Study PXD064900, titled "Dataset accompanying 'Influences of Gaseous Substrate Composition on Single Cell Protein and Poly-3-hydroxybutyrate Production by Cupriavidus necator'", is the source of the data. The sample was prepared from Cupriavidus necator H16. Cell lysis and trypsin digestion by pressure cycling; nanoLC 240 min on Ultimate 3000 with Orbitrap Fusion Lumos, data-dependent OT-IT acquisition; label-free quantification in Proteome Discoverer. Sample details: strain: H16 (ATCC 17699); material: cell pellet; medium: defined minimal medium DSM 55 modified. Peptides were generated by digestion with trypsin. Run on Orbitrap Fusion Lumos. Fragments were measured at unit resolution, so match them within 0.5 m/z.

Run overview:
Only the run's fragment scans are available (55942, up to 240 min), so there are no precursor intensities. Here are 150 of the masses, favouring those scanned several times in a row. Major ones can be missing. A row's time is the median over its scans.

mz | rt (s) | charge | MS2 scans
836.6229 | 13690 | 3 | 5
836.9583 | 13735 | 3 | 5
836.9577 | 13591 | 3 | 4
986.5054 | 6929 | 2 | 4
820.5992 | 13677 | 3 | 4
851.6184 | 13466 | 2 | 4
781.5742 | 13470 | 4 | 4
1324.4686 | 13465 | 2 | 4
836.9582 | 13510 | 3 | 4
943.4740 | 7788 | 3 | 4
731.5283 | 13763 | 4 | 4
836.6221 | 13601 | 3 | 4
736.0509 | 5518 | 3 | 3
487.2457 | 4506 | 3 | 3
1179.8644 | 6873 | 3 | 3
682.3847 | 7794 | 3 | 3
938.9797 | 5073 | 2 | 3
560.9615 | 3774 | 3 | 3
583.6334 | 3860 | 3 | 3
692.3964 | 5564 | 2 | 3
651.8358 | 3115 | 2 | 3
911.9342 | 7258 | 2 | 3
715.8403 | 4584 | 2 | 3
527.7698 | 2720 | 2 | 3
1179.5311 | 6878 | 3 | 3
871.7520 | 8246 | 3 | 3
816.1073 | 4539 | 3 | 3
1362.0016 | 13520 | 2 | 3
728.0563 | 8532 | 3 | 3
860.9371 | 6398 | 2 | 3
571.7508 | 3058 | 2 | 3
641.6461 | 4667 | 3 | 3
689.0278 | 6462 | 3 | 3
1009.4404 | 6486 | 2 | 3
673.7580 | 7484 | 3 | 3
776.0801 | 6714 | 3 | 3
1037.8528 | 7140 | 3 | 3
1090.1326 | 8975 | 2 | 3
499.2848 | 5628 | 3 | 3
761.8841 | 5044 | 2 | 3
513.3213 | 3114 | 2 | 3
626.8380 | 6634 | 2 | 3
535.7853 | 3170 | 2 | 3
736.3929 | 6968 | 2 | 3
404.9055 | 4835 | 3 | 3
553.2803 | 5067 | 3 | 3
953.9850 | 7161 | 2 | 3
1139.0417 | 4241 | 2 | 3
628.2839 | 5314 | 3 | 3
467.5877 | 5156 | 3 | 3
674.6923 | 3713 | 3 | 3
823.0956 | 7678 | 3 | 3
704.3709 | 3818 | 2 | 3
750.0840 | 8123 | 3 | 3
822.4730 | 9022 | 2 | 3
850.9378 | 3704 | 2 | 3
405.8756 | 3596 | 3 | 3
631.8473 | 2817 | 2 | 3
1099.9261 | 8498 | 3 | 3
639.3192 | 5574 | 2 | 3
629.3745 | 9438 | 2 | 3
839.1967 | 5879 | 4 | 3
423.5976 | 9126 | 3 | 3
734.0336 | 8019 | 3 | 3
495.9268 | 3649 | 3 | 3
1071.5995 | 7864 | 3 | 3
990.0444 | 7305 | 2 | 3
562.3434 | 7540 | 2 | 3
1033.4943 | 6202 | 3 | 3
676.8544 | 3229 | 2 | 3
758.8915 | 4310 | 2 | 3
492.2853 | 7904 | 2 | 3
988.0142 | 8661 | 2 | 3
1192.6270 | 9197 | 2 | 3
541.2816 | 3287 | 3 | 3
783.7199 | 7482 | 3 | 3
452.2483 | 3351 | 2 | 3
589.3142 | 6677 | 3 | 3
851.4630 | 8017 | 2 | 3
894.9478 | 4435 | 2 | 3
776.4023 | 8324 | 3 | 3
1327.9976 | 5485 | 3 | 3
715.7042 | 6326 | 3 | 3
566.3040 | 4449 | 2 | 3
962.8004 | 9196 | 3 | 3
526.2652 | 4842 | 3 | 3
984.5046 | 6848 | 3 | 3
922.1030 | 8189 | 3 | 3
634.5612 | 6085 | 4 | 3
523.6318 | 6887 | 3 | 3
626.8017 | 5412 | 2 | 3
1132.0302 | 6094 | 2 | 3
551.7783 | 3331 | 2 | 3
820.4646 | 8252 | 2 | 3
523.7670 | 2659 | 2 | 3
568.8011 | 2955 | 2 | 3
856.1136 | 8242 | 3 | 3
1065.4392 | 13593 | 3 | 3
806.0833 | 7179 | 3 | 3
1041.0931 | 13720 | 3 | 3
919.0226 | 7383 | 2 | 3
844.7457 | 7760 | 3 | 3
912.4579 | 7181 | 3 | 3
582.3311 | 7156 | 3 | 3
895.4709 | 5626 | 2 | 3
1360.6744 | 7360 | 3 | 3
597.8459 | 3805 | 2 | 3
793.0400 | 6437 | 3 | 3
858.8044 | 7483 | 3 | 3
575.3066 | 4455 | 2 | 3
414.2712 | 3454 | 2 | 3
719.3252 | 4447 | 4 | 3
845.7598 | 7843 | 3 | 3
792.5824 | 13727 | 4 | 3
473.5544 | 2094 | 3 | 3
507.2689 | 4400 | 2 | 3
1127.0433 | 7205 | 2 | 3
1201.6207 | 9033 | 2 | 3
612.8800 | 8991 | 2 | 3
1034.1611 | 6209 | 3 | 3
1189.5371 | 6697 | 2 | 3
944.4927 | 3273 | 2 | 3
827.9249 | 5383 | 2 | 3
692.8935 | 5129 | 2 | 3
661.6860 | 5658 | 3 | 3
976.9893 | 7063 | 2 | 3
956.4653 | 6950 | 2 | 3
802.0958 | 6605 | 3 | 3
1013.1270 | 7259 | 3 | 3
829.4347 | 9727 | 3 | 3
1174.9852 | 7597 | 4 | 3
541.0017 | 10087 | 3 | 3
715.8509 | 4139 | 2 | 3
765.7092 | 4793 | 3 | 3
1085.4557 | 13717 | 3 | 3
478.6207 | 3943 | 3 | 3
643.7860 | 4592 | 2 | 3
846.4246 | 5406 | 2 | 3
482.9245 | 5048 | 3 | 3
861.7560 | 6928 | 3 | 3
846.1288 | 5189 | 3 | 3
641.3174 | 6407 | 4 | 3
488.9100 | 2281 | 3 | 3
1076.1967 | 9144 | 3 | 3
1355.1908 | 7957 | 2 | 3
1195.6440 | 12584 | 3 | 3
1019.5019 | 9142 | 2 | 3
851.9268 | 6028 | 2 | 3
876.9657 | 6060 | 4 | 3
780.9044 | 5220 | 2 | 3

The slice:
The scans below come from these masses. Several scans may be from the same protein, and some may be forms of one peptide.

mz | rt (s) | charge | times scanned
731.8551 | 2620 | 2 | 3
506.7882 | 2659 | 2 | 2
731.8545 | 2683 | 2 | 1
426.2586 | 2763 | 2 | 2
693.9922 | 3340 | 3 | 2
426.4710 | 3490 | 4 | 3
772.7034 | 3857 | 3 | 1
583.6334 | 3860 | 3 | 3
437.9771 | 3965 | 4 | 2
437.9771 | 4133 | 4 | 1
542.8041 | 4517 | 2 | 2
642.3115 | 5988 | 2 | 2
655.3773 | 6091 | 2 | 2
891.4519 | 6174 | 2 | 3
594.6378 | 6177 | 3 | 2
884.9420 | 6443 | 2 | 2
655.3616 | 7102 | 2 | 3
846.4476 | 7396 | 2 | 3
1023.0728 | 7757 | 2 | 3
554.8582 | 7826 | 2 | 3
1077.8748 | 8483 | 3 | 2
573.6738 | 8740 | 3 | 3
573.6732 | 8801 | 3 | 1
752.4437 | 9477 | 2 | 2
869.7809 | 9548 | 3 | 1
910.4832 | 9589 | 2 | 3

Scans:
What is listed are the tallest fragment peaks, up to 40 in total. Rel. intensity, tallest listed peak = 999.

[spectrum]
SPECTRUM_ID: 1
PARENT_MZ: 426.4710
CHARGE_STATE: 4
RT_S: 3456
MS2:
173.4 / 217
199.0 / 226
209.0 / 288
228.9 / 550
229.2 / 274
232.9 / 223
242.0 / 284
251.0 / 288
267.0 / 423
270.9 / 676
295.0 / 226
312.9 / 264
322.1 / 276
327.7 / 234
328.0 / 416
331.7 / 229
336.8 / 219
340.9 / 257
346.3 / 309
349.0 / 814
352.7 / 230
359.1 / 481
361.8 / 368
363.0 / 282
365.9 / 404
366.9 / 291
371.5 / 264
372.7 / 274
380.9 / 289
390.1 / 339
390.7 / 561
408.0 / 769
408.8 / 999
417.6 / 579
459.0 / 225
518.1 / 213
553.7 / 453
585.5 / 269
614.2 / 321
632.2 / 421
Likeliest peptide: HAHLQLDKQEEAQR
Conf.: near certain
Alternative assignments: none
Peak identities: 632.2 (y5); 380.9 (y6^2); 209.0 (b2); 346.3 (b3); 173.4 (b3^2); 459.0 (b4); 408.0 (b7^2)

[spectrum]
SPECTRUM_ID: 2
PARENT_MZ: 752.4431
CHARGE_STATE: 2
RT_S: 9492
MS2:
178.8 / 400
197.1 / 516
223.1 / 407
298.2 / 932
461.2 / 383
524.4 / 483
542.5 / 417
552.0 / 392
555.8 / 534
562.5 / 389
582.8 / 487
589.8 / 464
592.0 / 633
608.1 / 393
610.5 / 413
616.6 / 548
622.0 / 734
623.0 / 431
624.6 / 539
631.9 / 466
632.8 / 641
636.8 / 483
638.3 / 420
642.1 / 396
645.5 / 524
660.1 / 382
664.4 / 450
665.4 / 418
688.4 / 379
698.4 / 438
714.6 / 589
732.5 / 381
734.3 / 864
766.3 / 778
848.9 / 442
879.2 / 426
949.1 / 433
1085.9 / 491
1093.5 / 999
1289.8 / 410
Likeliest peptide: LTPVTILTGFLGSGK
Conf.: near certain
Alternative assignments: none
Peak identities: 461.2 (y5); 608.1 (y6); 766.3 (y8); 879.2 (y9); 1093.5 (y11); 1289.8 (y13); 645.5 (y13^2); 197.1 (b2-H2O)

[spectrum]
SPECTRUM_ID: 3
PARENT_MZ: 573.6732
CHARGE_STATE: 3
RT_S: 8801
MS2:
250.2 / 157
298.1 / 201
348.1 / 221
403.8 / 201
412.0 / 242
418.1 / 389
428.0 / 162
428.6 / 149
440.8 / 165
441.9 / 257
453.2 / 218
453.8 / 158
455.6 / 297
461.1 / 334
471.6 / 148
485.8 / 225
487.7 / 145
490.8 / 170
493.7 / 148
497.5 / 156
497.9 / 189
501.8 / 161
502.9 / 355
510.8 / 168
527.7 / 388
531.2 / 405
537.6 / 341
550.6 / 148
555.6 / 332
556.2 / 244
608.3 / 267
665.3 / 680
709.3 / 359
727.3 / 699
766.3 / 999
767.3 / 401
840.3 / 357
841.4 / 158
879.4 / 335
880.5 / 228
Compared with scan 2, this peptide measures about 215.13 Da heavier. Shared peaks include scan 2's y5, y6, y8 and y9.
Likeliest peptide: SKLTPVTILTGFLGSGK
Conf.: near certain
Alternative assignments: none
Peak identities: 348.1 (y4); 461.1 (y5); 608.3 (y6); 665.3 (y7); 766.3 (y8); 879.4 (y9); 727.3 (b7); 840.3 (b8); 527.7 (b10^2); 556.2 (b11^2); 709.3 (b7-H2O); 767.3 (y8 iso1); 841.4 (b8 iso1); 880.5 (y9 iso1)

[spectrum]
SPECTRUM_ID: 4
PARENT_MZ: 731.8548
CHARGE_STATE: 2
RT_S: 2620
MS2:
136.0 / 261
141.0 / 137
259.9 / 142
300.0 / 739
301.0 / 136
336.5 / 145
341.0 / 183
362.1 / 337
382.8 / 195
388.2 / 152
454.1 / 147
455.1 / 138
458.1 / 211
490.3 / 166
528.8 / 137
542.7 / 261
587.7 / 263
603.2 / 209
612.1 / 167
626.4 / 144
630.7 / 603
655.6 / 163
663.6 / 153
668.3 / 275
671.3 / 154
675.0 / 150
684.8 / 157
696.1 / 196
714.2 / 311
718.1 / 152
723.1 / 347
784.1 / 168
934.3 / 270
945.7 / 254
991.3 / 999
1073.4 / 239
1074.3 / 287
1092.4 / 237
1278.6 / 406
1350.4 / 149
Likeliest peptide: IADATGTDEGAVASGK
Conf.: near certain
Alternative assignments: none
Peak identities: 362.1 (y4); 934.3 (y10); 991.3 (y11); 1092.4 (y12); 1278.6 (y14); 300.0 (b3); 1074.3 (y12-H2O); 630.7 (y14-H2O^2); 454.1 (b5-H2O); 612.1 (b7-H2O); 1073.4 (a12); 723.1 (prec-H2O^2)

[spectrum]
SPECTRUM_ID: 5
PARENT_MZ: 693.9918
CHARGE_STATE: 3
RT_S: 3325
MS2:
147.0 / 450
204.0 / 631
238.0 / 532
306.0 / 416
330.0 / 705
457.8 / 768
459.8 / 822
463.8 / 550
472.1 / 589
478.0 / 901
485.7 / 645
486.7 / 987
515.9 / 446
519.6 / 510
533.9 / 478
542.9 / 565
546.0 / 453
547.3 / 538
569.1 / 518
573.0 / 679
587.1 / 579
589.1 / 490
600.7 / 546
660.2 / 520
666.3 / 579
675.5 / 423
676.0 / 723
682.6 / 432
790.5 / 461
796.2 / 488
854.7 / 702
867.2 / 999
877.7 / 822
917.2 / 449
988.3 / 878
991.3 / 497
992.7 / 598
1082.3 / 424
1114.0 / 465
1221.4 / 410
Likeliest peptide: M[Oxidation]QADRIADATGTDEGAVASGK
Conf.: very likely
Alternative assignments: none
Peak identities: 147.0 (y1); 204.0 (y2); 675.5 (y15^2); 988.3 (b9)

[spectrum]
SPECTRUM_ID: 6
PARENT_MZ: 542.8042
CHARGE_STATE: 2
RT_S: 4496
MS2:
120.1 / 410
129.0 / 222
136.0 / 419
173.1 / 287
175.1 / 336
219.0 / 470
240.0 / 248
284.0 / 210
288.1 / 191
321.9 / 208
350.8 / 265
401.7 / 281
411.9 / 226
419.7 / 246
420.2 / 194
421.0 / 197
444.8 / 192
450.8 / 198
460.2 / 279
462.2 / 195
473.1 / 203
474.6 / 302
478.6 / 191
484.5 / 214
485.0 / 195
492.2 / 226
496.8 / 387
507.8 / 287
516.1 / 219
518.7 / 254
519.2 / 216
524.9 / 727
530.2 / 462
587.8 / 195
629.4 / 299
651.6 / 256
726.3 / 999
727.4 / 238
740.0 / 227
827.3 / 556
Likeliest peptide: EQTPVELIR
Conf.: near certain
Alternative assignments: none
Peak identities: 175.1 (y1); 288.1 (y2); 530.2 (y4); 629.4 (y5); 726.3 (y6); 827.3 (y7); 240.0 (b2-H2O); 727.4 (y6 iso1)

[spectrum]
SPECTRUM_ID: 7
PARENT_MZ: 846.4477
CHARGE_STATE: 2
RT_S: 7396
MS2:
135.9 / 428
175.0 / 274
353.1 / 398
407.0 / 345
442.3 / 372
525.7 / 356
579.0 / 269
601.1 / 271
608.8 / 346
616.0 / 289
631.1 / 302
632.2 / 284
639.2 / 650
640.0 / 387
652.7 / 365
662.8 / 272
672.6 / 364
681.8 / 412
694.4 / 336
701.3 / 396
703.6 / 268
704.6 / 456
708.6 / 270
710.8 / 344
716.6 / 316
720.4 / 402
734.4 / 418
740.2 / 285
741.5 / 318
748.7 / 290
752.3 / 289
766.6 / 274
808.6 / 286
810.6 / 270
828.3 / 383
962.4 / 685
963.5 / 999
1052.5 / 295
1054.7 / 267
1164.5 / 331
Likeliest peptide: [Gln->pyro-Glu]-QLAGYDVPLIGVNHGR
Conf.: likely
Alternative assignments: none
Peak identities: 175.0 (y1); 639.2 (y6); 752.3 (y7); 962.4 (y9); 353.1 (b4); 631.1 (b6); 734.4 (y14^2 or y7-H2O); 135.9 (Imm-Y)

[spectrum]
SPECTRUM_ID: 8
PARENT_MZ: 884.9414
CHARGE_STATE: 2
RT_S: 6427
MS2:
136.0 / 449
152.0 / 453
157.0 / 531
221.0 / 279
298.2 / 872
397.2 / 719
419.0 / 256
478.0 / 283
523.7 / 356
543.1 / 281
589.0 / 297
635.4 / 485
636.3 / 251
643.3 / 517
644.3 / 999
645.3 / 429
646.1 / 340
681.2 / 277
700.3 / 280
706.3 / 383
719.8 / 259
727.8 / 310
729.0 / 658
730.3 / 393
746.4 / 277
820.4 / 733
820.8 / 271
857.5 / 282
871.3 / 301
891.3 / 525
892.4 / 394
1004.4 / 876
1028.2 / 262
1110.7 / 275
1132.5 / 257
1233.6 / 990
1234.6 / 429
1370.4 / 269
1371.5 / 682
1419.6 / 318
Likeliest peptide: GYESVTQLANAPDYIK
Conf.: toss-up
Alternative assignments: GYESVTQIANAPDYIK (toss-up)
Peak identities under the best match: 635.4 (y5); 706.3 (y6); 820.4 (y7); 891.3 (y8); 1004.4 (y9); 1132.5 (y10); 1233.6 (y11); 1419.6 (y13); 221.0 (b2); 419.0 (b4-H2O); 136.0 (Imm-Y); 636.3 (y5 iso1); 1234.6 (y11 iso1)

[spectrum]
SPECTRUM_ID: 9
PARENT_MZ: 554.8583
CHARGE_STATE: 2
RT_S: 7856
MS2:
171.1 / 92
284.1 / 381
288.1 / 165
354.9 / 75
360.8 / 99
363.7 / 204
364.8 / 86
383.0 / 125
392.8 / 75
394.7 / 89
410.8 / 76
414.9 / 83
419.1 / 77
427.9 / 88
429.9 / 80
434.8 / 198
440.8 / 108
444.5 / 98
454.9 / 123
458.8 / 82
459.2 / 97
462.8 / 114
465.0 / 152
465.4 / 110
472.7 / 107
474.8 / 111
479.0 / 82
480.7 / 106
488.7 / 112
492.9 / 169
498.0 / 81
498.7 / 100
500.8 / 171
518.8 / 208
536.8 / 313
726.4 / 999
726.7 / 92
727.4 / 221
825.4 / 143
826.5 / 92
Likeliest peptide: GIIVPIIDLR
Conf.: near certain
Alternative assignments: none
Peak identities: 288.1 (y2); 726.4 (y6); 363.7 (y6^2); 825.4 (y7); 171.1 (b2); 284.1 (b3); 354.9 (y6-H2O^2); 826.5 (y7 iso1)

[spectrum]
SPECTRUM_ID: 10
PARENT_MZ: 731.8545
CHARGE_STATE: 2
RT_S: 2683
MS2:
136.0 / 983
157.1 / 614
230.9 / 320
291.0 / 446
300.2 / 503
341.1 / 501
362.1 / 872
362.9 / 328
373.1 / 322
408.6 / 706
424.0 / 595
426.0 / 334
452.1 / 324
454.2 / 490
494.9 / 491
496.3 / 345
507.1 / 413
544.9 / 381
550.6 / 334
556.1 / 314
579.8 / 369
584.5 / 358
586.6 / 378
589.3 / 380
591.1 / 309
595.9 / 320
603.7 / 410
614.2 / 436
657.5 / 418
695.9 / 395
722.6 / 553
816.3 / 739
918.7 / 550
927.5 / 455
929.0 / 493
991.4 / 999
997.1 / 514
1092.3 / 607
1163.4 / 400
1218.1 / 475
The same precursor as scan 4. The peaks in common include that scan's b3, y4, y11 and y12.
Likeliest peptide: IADATGTDEGAVASGK
Conf.: very likely
Alternative assignments: none
Peak identities: 291.0 (y3); 362.1 (y4); 589.3 (y7); 991.4 (y11); 496.3 (y11^2); 1092.3 (y12); 1163.4 (y13); 300.2 (b3); 454.2 (b5-H2O); 157.1 (a2); 722.6 (prec-H2O^2)

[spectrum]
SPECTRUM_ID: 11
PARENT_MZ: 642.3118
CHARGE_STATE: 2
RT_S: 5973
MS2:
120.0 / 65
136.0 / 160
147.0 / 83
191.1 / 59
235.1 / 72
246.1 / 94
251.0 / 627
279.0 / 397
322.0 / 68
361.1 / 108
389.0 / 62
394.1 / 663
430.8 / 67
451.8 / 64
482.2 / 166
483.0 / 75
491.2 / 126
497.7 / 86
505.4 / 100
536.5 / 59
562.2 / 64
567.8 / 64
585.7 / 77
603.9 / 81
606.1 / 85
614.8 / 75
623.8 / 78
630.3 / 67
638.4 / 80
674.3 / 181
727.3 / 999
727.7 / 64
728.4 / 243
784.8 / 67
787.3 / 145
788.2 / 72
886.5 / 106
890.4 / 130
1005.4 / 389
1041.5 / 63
Likeliest peptide: DYDYPGLVDVK
Conf.: near certain
Alternative assignments: none
Peak identities: 147.0 (y1); 246.1 (y2); 361.1 (y3); 630.3 (y6); 727.3 (y7); 890.4 (y8); 1005.4 (y9); 279.0 (b2); 394.1 (b3); 251.0 (a2); 136.0 (Imm-Y)

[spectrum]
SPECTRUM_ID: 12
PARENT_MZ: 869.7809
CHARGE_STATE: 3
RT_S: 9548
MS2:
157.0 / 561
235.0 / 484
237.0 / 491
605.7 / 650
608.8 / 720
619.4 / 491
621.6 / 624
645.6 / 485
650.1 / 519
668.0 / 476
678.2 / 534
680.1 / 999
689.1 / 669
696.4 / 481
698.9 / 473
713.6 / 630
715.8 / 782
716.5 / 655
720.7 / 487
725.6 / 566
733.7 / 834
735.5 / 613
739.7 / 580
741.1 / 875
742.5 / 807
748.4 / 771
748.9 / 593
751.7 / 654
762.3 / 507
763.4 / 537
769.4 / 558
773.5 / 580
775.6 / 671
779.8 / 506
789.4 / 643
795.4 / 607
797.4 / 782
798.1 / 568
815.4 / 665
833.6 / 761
Likeliest peptide: unidentified

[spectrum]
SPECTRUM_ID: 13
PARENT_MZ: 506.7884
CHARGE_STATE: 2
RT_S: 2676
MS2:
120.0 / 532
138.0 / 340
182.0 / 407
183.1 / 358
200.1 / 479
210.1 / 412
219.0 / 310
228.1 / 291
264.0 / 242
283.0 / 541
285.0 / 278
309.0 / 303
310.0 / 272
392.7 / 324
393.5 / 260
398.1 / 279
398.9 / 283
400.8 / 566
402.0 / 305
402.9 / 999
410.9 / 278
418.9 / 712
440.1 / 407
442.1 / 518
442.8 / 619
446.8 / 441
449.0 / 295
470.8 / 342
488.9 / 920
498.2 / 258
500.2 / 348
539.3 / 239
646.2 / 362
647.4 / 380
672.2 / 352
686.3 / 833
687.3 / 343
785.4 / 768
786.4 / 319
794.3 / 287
Likeliest peptide: QVVFVHGAR
Conf.: very likely
Alternative assignments: none
Peak identities: 440.1 (y4); 539.3 (y5); 686.3 (y6); 785.4 (y7); 442.8 (y8^2); 228.1 (b2); 285.0 (y3-H2O); 210.1 (b2-H2O); 309.0 (b3-H2O); 200.1 (a2); 120.0 (Imm-F); 687.3 (y6 iso1); 786.4 (y7 iso1)

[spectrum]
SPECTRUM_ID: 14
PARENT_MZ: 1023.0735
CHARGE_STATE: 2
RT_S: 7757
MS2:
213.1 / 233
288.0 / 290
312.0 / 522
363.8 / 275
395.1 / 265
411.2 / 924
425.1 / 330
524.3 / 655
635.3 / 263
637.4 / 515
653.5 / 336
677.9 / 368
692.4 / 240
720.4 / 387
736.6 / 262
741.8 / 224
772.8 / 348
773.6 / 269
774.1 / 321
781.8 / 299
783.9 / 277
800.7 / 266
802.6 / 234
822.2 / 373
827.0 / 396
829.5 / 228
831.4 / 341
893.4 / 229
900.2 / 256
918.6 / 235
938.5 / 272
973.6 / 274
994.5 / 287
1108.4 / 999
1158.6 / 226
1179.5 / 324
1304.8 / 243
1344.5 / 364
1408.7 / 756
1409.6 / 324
Likeliest peptide: TPIVLISGGVGLTPM[Oxidation]VSM[Oxidation]LK
Conf.: very likely
Alternative assignments: none
Peak identities: 938.5 (y8); 1108.4 (y10); 1408.7 (y14); 312.0 (b3); 411.2 (b4); 524.3 (b5); 637.4 (b6); 994.5 (b11); 1409.6 (y14 iso1)

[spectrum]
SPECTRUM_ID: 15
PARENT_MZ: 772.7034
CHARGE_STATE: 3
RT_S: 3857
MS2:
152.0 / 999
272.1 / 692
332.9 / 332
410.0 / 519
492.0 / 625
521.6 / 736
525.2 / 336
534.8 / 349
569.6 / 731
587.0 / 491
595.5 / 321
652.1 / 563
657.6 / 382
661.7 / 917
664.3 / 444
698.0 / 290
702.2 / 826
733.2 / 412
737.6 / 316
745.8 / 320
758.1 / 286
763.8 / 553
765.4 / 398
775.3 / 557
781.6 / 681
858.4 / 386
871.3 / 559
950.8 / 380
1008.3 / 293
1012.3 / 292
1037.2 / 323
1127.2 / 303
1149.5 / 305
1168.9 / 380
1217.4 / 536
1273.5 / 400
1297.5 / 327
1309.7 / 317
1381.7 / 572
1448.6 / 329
Likeliest peptide: PQTKADLPATDGINETDTDSAR
Conf.: very likely
Alternative assignments: none
Peak identities: 664.3 (y6); 765.4 (y7); 1008.3 (y9); 733.2 (y14^2); 781.6 (y15^2); 569.6 (b11^2); 332.9 (y6^2 or y3); 698.0 (y13^2 or y20^3)

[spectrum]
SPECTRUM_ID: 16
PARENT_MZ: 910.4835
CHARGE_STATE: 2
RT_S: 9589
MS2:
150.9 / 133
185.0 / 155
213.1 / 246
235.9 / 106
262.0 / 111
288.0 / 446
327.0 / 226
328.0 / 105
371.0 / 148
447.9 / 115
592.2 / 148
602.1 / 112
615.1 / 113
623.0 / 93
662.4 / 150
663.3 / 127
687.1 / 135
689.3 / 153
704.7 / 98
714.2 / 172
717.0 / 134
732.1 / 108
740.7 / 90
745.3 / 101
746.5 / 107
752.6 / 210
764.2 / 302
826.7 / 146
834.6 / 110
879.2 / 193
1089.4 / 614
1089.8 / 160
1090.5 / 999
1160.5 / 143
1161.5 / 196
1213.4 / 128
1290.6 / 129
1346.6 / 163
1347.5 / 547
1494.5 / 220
Likeliest peptide: LVNFGEAPIDTIFDLR
Conf.: near certain
Alternative assignments: none
Peak identities: 288.0 (y2); 764.2 (y6); 879.2 (y7); 1089.4 (y9); 1160.5 (y10); 1346.6 (y12); 213.1 (b2); 327.0 (b3); 714.2 (b7-NH3); 185.0 (a2)

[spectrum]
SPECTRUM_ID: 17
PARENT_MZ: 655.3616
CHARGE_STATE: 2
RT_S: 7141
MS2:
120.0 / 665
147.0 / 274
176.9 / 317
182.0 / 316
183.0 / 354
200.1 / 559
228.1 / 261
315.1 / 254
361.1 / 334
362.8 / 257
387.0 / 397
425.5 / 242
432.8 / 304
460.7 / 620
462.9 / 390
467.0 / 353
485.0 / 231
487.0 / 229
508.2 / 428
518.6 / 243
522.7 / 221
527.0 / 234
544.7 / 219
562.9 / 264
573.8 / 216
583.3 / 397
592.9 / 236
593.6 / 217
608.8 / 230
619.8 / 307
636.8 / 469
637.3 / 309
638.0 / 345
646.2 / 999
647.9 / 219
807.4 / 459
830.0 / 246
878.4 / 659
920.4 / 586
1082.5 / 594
Likeliest peptide: QVGFADAIFITK
Conf.: near certain
Alternative assignments: none
Peak identities: 147.0 (y1); 361.1 (y3); 508.2 (y4); 807.4 (y7); 878.4 (y8); 1082.5 (y10); 228.1 (b2); 200.1 (a2); 646.2 (prec-H2O^2); 120.0 (Imm-F)

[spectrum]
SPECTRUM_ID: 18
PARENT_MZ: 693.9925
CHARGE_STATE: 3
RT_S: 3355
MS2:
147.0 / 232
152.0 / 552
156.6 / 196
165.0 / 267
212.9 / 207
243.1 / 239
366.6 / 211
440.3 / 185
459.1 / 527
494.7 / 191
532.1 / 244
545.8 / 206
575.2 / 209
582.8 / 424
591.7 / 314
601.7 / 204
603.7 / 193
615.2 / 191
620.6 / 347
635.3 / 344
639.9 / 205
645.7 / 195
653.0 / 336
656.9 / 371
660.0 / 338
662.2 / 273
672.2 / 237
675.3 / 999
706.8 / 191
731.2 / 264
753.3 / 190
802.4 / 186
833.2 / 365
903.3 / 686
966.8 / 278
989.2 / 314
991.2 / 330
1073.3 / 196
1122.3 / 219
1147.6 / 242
Likeliest peptide: M[Oxidation]QADRIADATGTDEGAVASGK
Conf.: near certain
Alternative assignments: none
Peak identities: 147.0 (y1); 532.1 (y6); 833.2 (y9); 991.2 (y11); 639.9 (y14^2); 675.3 (y15^2); 903.3 (y19^2); 966.8 (y20^2); 731.2 (b6); 366.6 (b6^2); 802.4 (b7); 459.1 (b8^2); 494.7 (b9^2); 615.2 (b12-H2O^2)

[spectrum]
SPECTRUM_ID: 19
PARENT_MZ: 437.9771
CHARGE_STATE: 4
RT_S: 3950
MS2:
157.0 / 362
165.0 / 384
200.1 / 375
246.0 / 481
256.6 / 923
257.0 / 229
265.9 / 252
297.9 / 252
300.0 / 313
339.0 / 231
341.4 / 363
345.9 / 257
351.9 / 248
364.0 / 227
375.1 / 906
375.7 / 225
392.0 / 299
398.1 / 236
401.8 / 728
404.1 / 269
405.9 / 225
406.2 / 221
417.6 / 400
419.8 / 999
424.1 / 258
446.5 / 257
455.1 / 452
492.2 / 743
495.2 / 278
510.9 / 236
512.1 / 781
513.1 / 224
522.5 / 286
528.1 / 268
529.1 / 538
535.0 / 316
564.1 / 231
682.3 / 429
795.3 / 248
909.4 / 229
Likeliest peptide: M[Oxidation]QHDALKNLGIHEAR
Conf.: near certain
Alternative assignments: none
Peak identities: 246.0 (y2); 375.1 (y3); 512.1 (y4); 256.6 (y4^2); 682.3 (y6); 795.3 (y7); 398.1 (y7^2); 265.9 (y7^3); 909.4 (y8); 455.1 (y8^2); 492.2 (y13^3); 528.1 (b4); 300.0 (b5^2); 375.7 (b10^3); 157.0 (y1-H2O); 495.2 (y4-NH3); 513.1 (y4 iso1)

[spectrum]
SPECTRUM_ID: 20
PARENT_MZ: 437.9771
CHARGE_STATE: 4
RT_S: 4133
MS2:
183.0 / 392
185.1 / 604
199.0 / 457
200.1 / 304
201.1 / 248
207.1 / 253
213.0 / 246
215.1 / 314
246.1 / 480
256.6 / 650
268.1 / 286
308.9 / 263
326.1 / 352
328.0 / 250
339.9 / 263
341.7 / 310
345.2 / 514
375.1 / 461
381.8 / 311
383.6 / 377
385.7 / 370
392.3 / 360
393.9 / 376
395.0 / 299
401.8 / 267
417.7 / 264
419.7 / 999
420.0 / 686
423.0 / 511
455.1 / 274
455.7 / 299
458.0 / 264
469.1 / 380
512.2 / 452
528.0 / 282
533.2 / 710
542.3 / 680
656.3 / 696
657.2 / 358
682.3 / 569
The same precursor as scan 19, but 3 min later. Shared peaks include scan 19's b4, y2, y3, y4 and y6.
Likeliest peptide: M[Oxidation]QHDALKNLGIHEAR
Conf.: near certain
Alternative assignments: none
Peak identities: 246.1 (y2); 375.1 (y3); 512.2 (y4); 682.3 (y6); 455.7 (y8^2); 207.1 (b3^2); 528.0 (b4)

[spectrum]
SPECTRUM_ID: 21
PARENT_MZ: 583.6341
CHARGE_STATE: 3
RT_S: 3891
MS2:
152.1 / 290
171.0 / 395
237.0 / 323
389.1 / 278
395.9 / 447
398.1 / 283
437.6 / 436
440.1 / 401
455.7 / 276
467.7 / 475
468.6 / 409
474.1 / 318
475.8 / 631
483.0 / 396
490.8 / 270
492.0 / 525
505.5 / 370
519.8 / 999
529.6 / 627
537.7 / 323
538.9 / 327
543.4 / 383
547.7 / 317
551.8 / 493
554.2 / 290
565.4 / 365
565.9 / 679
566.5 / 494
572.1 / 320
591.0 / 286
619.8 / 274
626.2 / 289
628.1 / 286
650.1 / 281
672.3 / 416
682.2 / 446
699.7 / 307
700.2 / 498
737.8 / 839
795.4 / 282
The same neutral mass as scan 19, in a different charge state. The peaks in common include that scan's y6, y7 and y7^2.
Likeliest peptide: M[Oxidation]QHDALKNLGIHEAR
Conf.: very likely
Alternative assignments: none
Peak identities: 682.2 (y6); 795.4 (y7); 398.1 (y7^2); 455.7 (y8^2); 519.8 (y9^2); 737.8 (y13^2); 619.8 (b11^2); 554.2 (b10-H2O^2 or b10-NH3^2)

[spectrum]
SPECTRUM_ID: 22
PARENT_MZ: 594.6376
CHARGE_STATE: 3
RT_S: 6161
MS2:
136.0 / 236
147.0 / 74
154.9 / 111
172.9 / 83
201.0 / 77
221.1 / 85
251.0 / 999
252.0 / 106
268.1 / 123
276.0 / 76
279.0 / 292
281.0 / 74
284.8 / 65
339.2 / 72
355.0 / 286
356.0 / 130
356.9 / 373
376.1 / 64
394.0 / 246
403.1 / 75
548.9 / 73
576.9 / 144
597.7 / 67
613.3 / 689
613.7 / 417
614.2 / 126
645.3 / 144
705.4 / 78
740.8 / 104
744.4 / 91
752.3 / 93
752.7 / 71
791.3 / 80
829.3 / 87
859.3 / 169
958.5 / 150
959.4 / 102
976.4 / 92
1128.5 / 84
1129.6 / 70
Against scan 11, the neutral mass is about 498.28 Da heavier. Recurring here: scan 11's b2, b3 and y1. Moved by the same mass: that scan's y2 to 744.4 (y6 here), y3 to 859.3 (y7 here), y6 to 1128.5 (y10 here).
Likeliest peptide: DYDYPGLVDVKQIEK
Conf.: near certain
Alternative assignments: none
Peak identities: 147.0 (y1); 276.0 (y2); 645.3 (y5); 744.4 (y6); 859.3 (y7); 958.5 (y8); 1128.5 (y10); 613.3 (y11^2); 752.3 (y13^2); 279.0 (b2); 394.0 (b3); 251.0 (a2); 136.0 (Imm-Y); 959.4 (y8 iso1); 1129.6 (y10 iso1)

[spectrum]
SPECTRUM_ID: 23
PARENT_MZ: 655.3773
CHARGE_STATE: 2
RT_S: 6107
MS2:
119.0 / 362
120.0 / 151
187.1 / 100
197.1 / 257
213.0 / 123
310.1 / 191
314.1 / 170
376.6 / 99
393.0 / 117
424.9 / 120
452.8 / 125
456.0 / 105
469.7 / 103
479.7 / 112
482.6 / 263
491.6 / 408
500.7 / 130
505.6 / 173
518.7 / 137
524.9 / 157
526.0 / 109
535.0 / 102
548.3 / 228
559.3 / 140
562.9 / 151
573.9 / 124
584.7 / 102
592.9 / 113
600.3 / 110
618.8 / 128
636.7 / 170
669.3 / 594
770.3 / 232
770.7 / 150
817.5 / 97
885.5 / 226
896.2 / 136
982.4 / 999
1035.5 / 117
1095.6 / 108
Likeliest peptide: LTLPDTPAALAAR
Conf.: very likely
Alternative assignments: none
Peak identities: 669.3 (y7); 770.3 (y8); 885.5 (y9); 982.4 (y10); 491.6 (y10^2); 1095.6 (y11); 548.3 (y11^2); 197.1 (b2-H2O); 310.1 (b3-H2O); 187.1 (a2)

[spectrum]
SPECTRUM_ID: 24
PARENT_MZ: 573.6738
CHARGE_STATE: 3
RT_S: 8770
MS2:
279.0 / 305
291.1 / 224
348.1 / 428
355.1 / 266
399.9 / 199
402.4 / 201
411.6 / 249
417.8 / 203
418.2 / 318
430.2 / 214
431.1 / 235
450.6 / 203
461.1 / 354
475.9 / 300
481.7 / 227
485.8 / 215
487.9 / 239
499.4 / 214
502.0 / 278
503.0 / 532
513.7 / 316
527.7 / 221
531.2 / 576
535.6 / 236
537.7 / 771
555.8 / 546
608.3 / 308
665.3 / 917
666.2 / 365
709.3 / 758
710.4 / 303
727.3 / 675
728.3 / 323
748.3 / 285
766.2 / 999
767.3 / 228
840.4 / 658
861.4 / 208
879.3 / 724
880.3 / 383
The same precursor as scan 3. The peaks in common include that scan's b8, b10^2, y4, y5, y6, y7, y8 and y9.
Likeliest peptide: SKLTPVTILTGFLGSGK
Conf.: near certain
Alternative assignments: none
Peak identities: 291.1 (y3); 348.1 (y4); 461.1 (y5); 608.3 (y6); 665.3 (y7); 766.2 (y8); 879.3 (y9); 430.2 (b4); 727.3 (b7); 840.4 (b8); 527.7 (b10^2); 748.3 (y8-H2O); 861.4 (y9-H2O); 431.1 (y9-H2O^2); 709.3 (b7-H2O); 666.2 (y7 iso1); 710.4 (b7-H2O iso1); 728.3 (b7 iso1); 767.3 (y8 iso1); 880.3 (y9 iso1)

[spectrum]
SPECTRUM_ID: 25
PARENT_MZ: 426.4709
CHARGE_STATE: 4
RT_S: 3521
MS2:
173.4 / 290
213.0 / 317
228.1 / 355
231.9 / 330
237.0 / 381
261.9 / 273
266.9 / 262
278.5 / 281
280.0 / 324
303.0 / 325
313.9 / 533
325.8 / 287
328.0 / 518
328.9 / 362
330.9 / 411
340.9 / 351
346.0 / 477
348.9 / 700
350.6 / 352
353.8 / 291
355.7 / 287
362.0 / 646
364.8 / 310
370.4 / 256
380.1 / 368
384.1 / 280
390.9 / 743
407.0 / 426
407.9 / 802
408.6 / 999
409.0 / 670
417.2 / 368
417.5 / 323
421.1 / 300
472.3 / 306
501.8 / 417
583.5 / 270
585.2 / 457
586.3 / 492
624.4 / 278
Likeliest peptide: HAHLQLDKQEEAQR
Conf.: very likely
Alternative assignments: none
Peak identities: 303.0 (y2); 173.4 (b3^2); 408.6 (b7^2); 472.3 (b8^2)

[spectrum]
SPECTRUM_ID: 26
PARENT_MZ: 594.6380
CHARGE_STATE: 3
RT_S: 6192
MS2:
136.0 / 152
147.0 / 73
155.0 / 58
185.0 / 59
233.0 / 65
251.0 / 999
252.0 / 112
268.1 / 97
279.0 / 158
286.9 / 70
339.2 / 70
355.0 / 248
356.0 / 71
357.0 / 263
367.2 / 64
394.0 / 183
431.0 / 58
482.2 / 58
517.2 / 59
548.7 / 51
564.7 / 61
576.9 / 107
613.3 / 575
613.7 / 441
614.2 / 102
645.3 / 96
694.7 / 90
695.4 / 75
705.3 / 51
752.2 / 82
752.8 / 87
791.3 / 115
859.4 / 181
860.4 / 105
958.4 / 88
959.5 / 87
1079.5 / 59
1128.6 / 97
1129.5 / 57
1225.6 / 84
The same precursor as scan 22. Recurring here: scan 22's b3, y1, y5, y7, y8, y10, y11^2 and y13^2.
Likeliest peptide: DYDYPGLVDVKQIEK
Conf.: near certain
Alternative assignments: none
Peak identities: 147.0 (y1); 517.2 (y4); 645.3 (y5); 859.4 (y7); 958.4 (y8); 1128.6 (y10); 564.7 (y10^2); 1225.6 (y11); 613.3 (y11^2); 694.7 (y12^2); 752.8 (y13^2); 279.0 (b2); 394.0 (b3); 251.0 (a2); 136.0 (Imm-Y); 860.4 (y7 iso1); 1129.5 (y10 iso1)

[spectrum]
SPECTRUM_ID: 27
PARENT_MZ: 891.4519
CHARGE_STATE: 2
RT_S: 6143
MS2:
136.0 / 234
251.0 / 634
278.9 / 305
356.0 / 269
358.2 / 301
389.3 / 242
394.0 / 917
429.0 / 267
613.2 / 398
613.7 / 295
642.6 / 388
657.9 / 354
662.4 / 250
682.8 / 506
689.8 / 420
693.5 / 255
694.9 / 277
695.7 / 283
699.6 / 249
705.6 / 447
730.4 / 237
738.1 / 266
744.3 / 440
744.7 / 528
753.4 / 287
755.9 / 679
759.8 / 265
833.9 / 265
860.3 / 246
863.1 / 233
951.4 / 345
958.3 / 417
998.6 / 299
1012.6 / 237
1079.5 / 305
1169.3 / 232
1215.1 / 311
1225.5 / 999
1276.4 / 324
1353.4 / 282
Same neutral mass as scan 22, at another charge and at about the same time. Shared peaks include scan 22's b2, b3, y6, y8 and y11^2.
Likeliest peptide: DYDYPGLVDVKQIEK
Conf.: near certain
Alternative assignments: none
Peak identities: 389.3 (y3); 744.3 (y6); 958.3 (y8); 1225.5 (y11); 613.2 (y11^2); 694.9 (y12^2); 833.9 (y14^2); 278.9 (b2); 394.0 (b3); 251.0 (a2); 136.0 (Imm-Y)

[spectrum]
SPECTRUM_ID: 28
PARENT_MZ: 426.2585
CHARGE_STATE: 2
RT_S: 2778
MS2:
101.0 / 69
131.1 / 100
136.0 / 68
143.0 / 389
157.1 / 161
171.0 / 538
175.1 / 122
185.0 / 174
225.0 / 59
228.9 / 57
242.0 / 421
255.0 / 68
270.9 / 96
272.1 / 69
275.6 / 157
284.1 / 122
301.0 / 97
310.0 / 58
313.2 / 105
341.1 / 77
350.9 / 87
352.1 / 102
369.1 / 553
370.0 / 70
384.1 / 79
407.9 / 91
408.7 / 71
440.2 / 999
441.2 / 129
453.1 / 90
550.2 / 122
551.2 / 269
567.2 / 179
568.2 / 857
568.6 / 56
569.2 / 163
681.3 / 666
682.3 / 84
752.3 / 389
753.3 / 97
Likeliest peptide: VALQAPPR
Conf.: near certain
Alternative assignments: none
Peak identities: 175.1 (y1); 272.1 (y2); 369.1 (y3); 440.2 (y4); 568.2 (y5); 681.3 (y6); 341.1 (y6^2); 752.3 (y7); 171.0 (b2); 284.1 (b3); 157.1 (y1-H2O); 255.0 (y2-NH3); 352.1 (y3-NH3); 550.2 (y5-H2O); 551.2 (y5-NH3); 143.0 (a2); 370.0 (y3 iso1); 441.2 (y4 iso1); 682.3 (y6 iso1); 753.3 (y7 iso1)

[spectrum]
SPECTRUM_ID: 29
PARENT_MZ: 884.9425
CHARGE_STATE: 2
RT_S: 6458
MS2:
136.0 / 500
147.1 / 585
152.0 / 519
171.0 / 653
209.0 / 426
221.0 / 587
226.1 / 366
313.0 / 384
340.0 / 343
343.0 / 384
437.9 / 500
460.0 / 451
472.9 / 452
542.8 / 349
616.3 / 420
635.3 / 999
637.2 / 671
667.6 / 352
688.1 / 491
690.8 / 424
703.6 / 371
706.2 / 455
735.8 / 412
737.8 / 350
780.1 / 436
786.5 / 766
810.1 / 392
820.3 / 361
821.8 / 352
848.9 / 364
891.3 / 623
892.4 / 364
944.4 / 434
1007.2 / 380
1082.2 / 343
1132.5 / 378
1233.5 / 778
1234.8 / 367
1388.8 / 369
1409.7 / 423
Likeliest peptide: GYESVTQLANAPDYIK
Conf.: toss-up
Alternative assignments: GYESVTQIANAPDYIK (toss-up)
Peak identities under the best match: 147.1 (y1); 635.3 (y5); 706.2 (y6); 820.3 (y7); 891.3 (y8); 1132.5 (y10); 1233.5 (y11); 221.0 (b2); 637.2 (b6); 136.0 (Imm-Y); 892.4 (y8 iso1)

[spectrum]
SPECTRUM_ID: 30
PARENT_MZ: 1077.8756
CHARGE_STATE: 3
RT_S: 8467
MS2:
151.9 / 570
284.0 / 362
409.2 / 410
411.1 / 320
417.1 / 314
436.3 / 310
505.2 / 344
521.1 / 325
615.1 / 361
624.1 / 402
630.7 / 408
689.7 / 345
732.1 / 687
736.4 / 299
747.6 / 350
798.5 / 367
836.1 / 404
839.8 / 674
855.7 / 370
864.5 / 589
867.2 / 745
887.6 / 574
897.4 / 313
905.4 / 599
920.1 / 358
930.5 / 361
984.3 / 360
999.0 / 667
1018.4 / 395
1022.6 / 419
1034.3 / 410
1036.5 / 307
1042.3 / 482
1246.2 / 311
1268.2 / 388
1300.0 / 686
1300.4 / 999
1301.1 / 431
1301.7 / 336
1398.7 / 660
Likeliest peptide: none found

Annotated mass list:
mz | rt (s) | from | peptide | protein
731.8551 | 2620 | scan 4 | IADATGTDEGAVASGK | hoxZ
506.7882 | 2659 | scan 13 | QVVFVHGAR | hmp
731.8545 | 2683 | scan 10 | IADATGTDEGAVASGK | hoxZ
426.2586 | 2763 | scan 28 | VALQAPPR | hmp
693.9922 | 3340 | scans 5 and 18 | M[Oxidation]QADRIADATGTDEGAVASGK | hoxZ
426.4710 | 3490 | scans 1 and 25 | HAHLQLDKQEEAQR | GTP-binding protein (A0AAE6DEN8)
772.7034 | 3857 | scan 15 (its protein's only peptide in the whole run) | PQTKADLPATDGINETDTDSAR | GntR family transcriptional regulator (Q0K774) (rests on one peptide)
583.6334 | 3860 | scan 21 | M[Oxidation]QHDALKNLGIHEAR | hmp
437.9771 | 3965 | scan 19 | M[Oxidation]QHDALKNLGIHEAR | hmp
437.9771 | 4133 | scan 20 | M[Oxidation]QHDALKNLGIHEAR | hmp
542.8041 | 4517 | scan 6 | EQTPVELIR | hldC
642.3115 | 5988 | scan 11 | DYDYPGLVDVK | hmp
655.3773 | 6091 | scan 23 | LTLPDTPAALAAR | hldC
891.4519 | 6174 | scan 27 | DYDYPGLVDVKQIEK | hmp
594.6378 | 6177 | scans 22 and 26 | DYDYPGLVDVKQIEK | hmp
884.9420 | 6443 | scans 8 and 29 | GYESVTQLANAPDYIK (I or L uncertain) | cheW3
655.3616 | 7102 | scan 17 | QVGFADAIFITK | GTP-binding protein (A0AAE6DEN8)
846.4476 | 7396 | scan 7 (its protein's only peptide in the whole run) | [Gln->pyro-Glu]-QLAGYDVPLIGVNHGR (uncertain) | nadK, if the peptide is right (rests on one peptide)
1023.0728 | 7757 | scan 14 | TPIVLISGGVGLTPM[Oxidation]VSM[Oxidation]LK | hmp
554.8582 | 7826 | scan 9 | GIIVPIIDLR | cheW3
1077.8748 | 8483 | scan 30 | unassigned | -
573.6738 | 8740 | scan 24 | SKLTPVTILTGFLGSGK | GTP-binding protein (A0AAE6DEN8)
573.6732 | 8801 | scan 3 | SKLTPVTILTGFLGSGK | GTP-binding protein (A0AAE6DEN8)
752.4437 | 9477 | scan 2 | LTPVTILTGFLGSGK | GTP-binding protein (A0AAE6DEN8)
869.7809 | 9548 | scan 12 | unassigned | -
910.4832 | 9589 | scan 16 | LVNFGEAPIDTIFDLR | GTP-binding protein (A0AAE6DEN8)

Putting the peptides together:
- Scans 1, 2, 3, 16, 17, 24 and 25: 5 peptides of GTP-binding protein (E6A55_00990, A0AAE6DEN8). These scans cover residues 2-18, 136-161 and 188-203 of its 366 residues.
- Scans 4, 5, 10 and 18: 2 peptides of Probable Ni/Fe-hydrogenase B-type cytochrome subunit (hoxZ, P31898). These scans cover residues 5-25 of its 244 residues.
- Scans 6 and 23: 2 peptides of D-glycero-beta-D-manno-heptose 1-phosphate adenylyltransferase (hldC, Q0KFD1). These scans cover residues 10-22 and 103-111 of its 164 residues.
- Scans 8, 9 and 29: 2 peptides of Chemotaxis protein CheW (cheW3, Q0K4P2). These scans cover residues 36-51 and 58-67 of its 158 residues.
- Scans 11, 13, 14, 19, 20, 21, 22, 26, 27 and 28: 6 peptides of Flavohemoprotein (hmp, P39662). These scans cover residues 267-303, 342-356 and 376-390 of its 403 residues.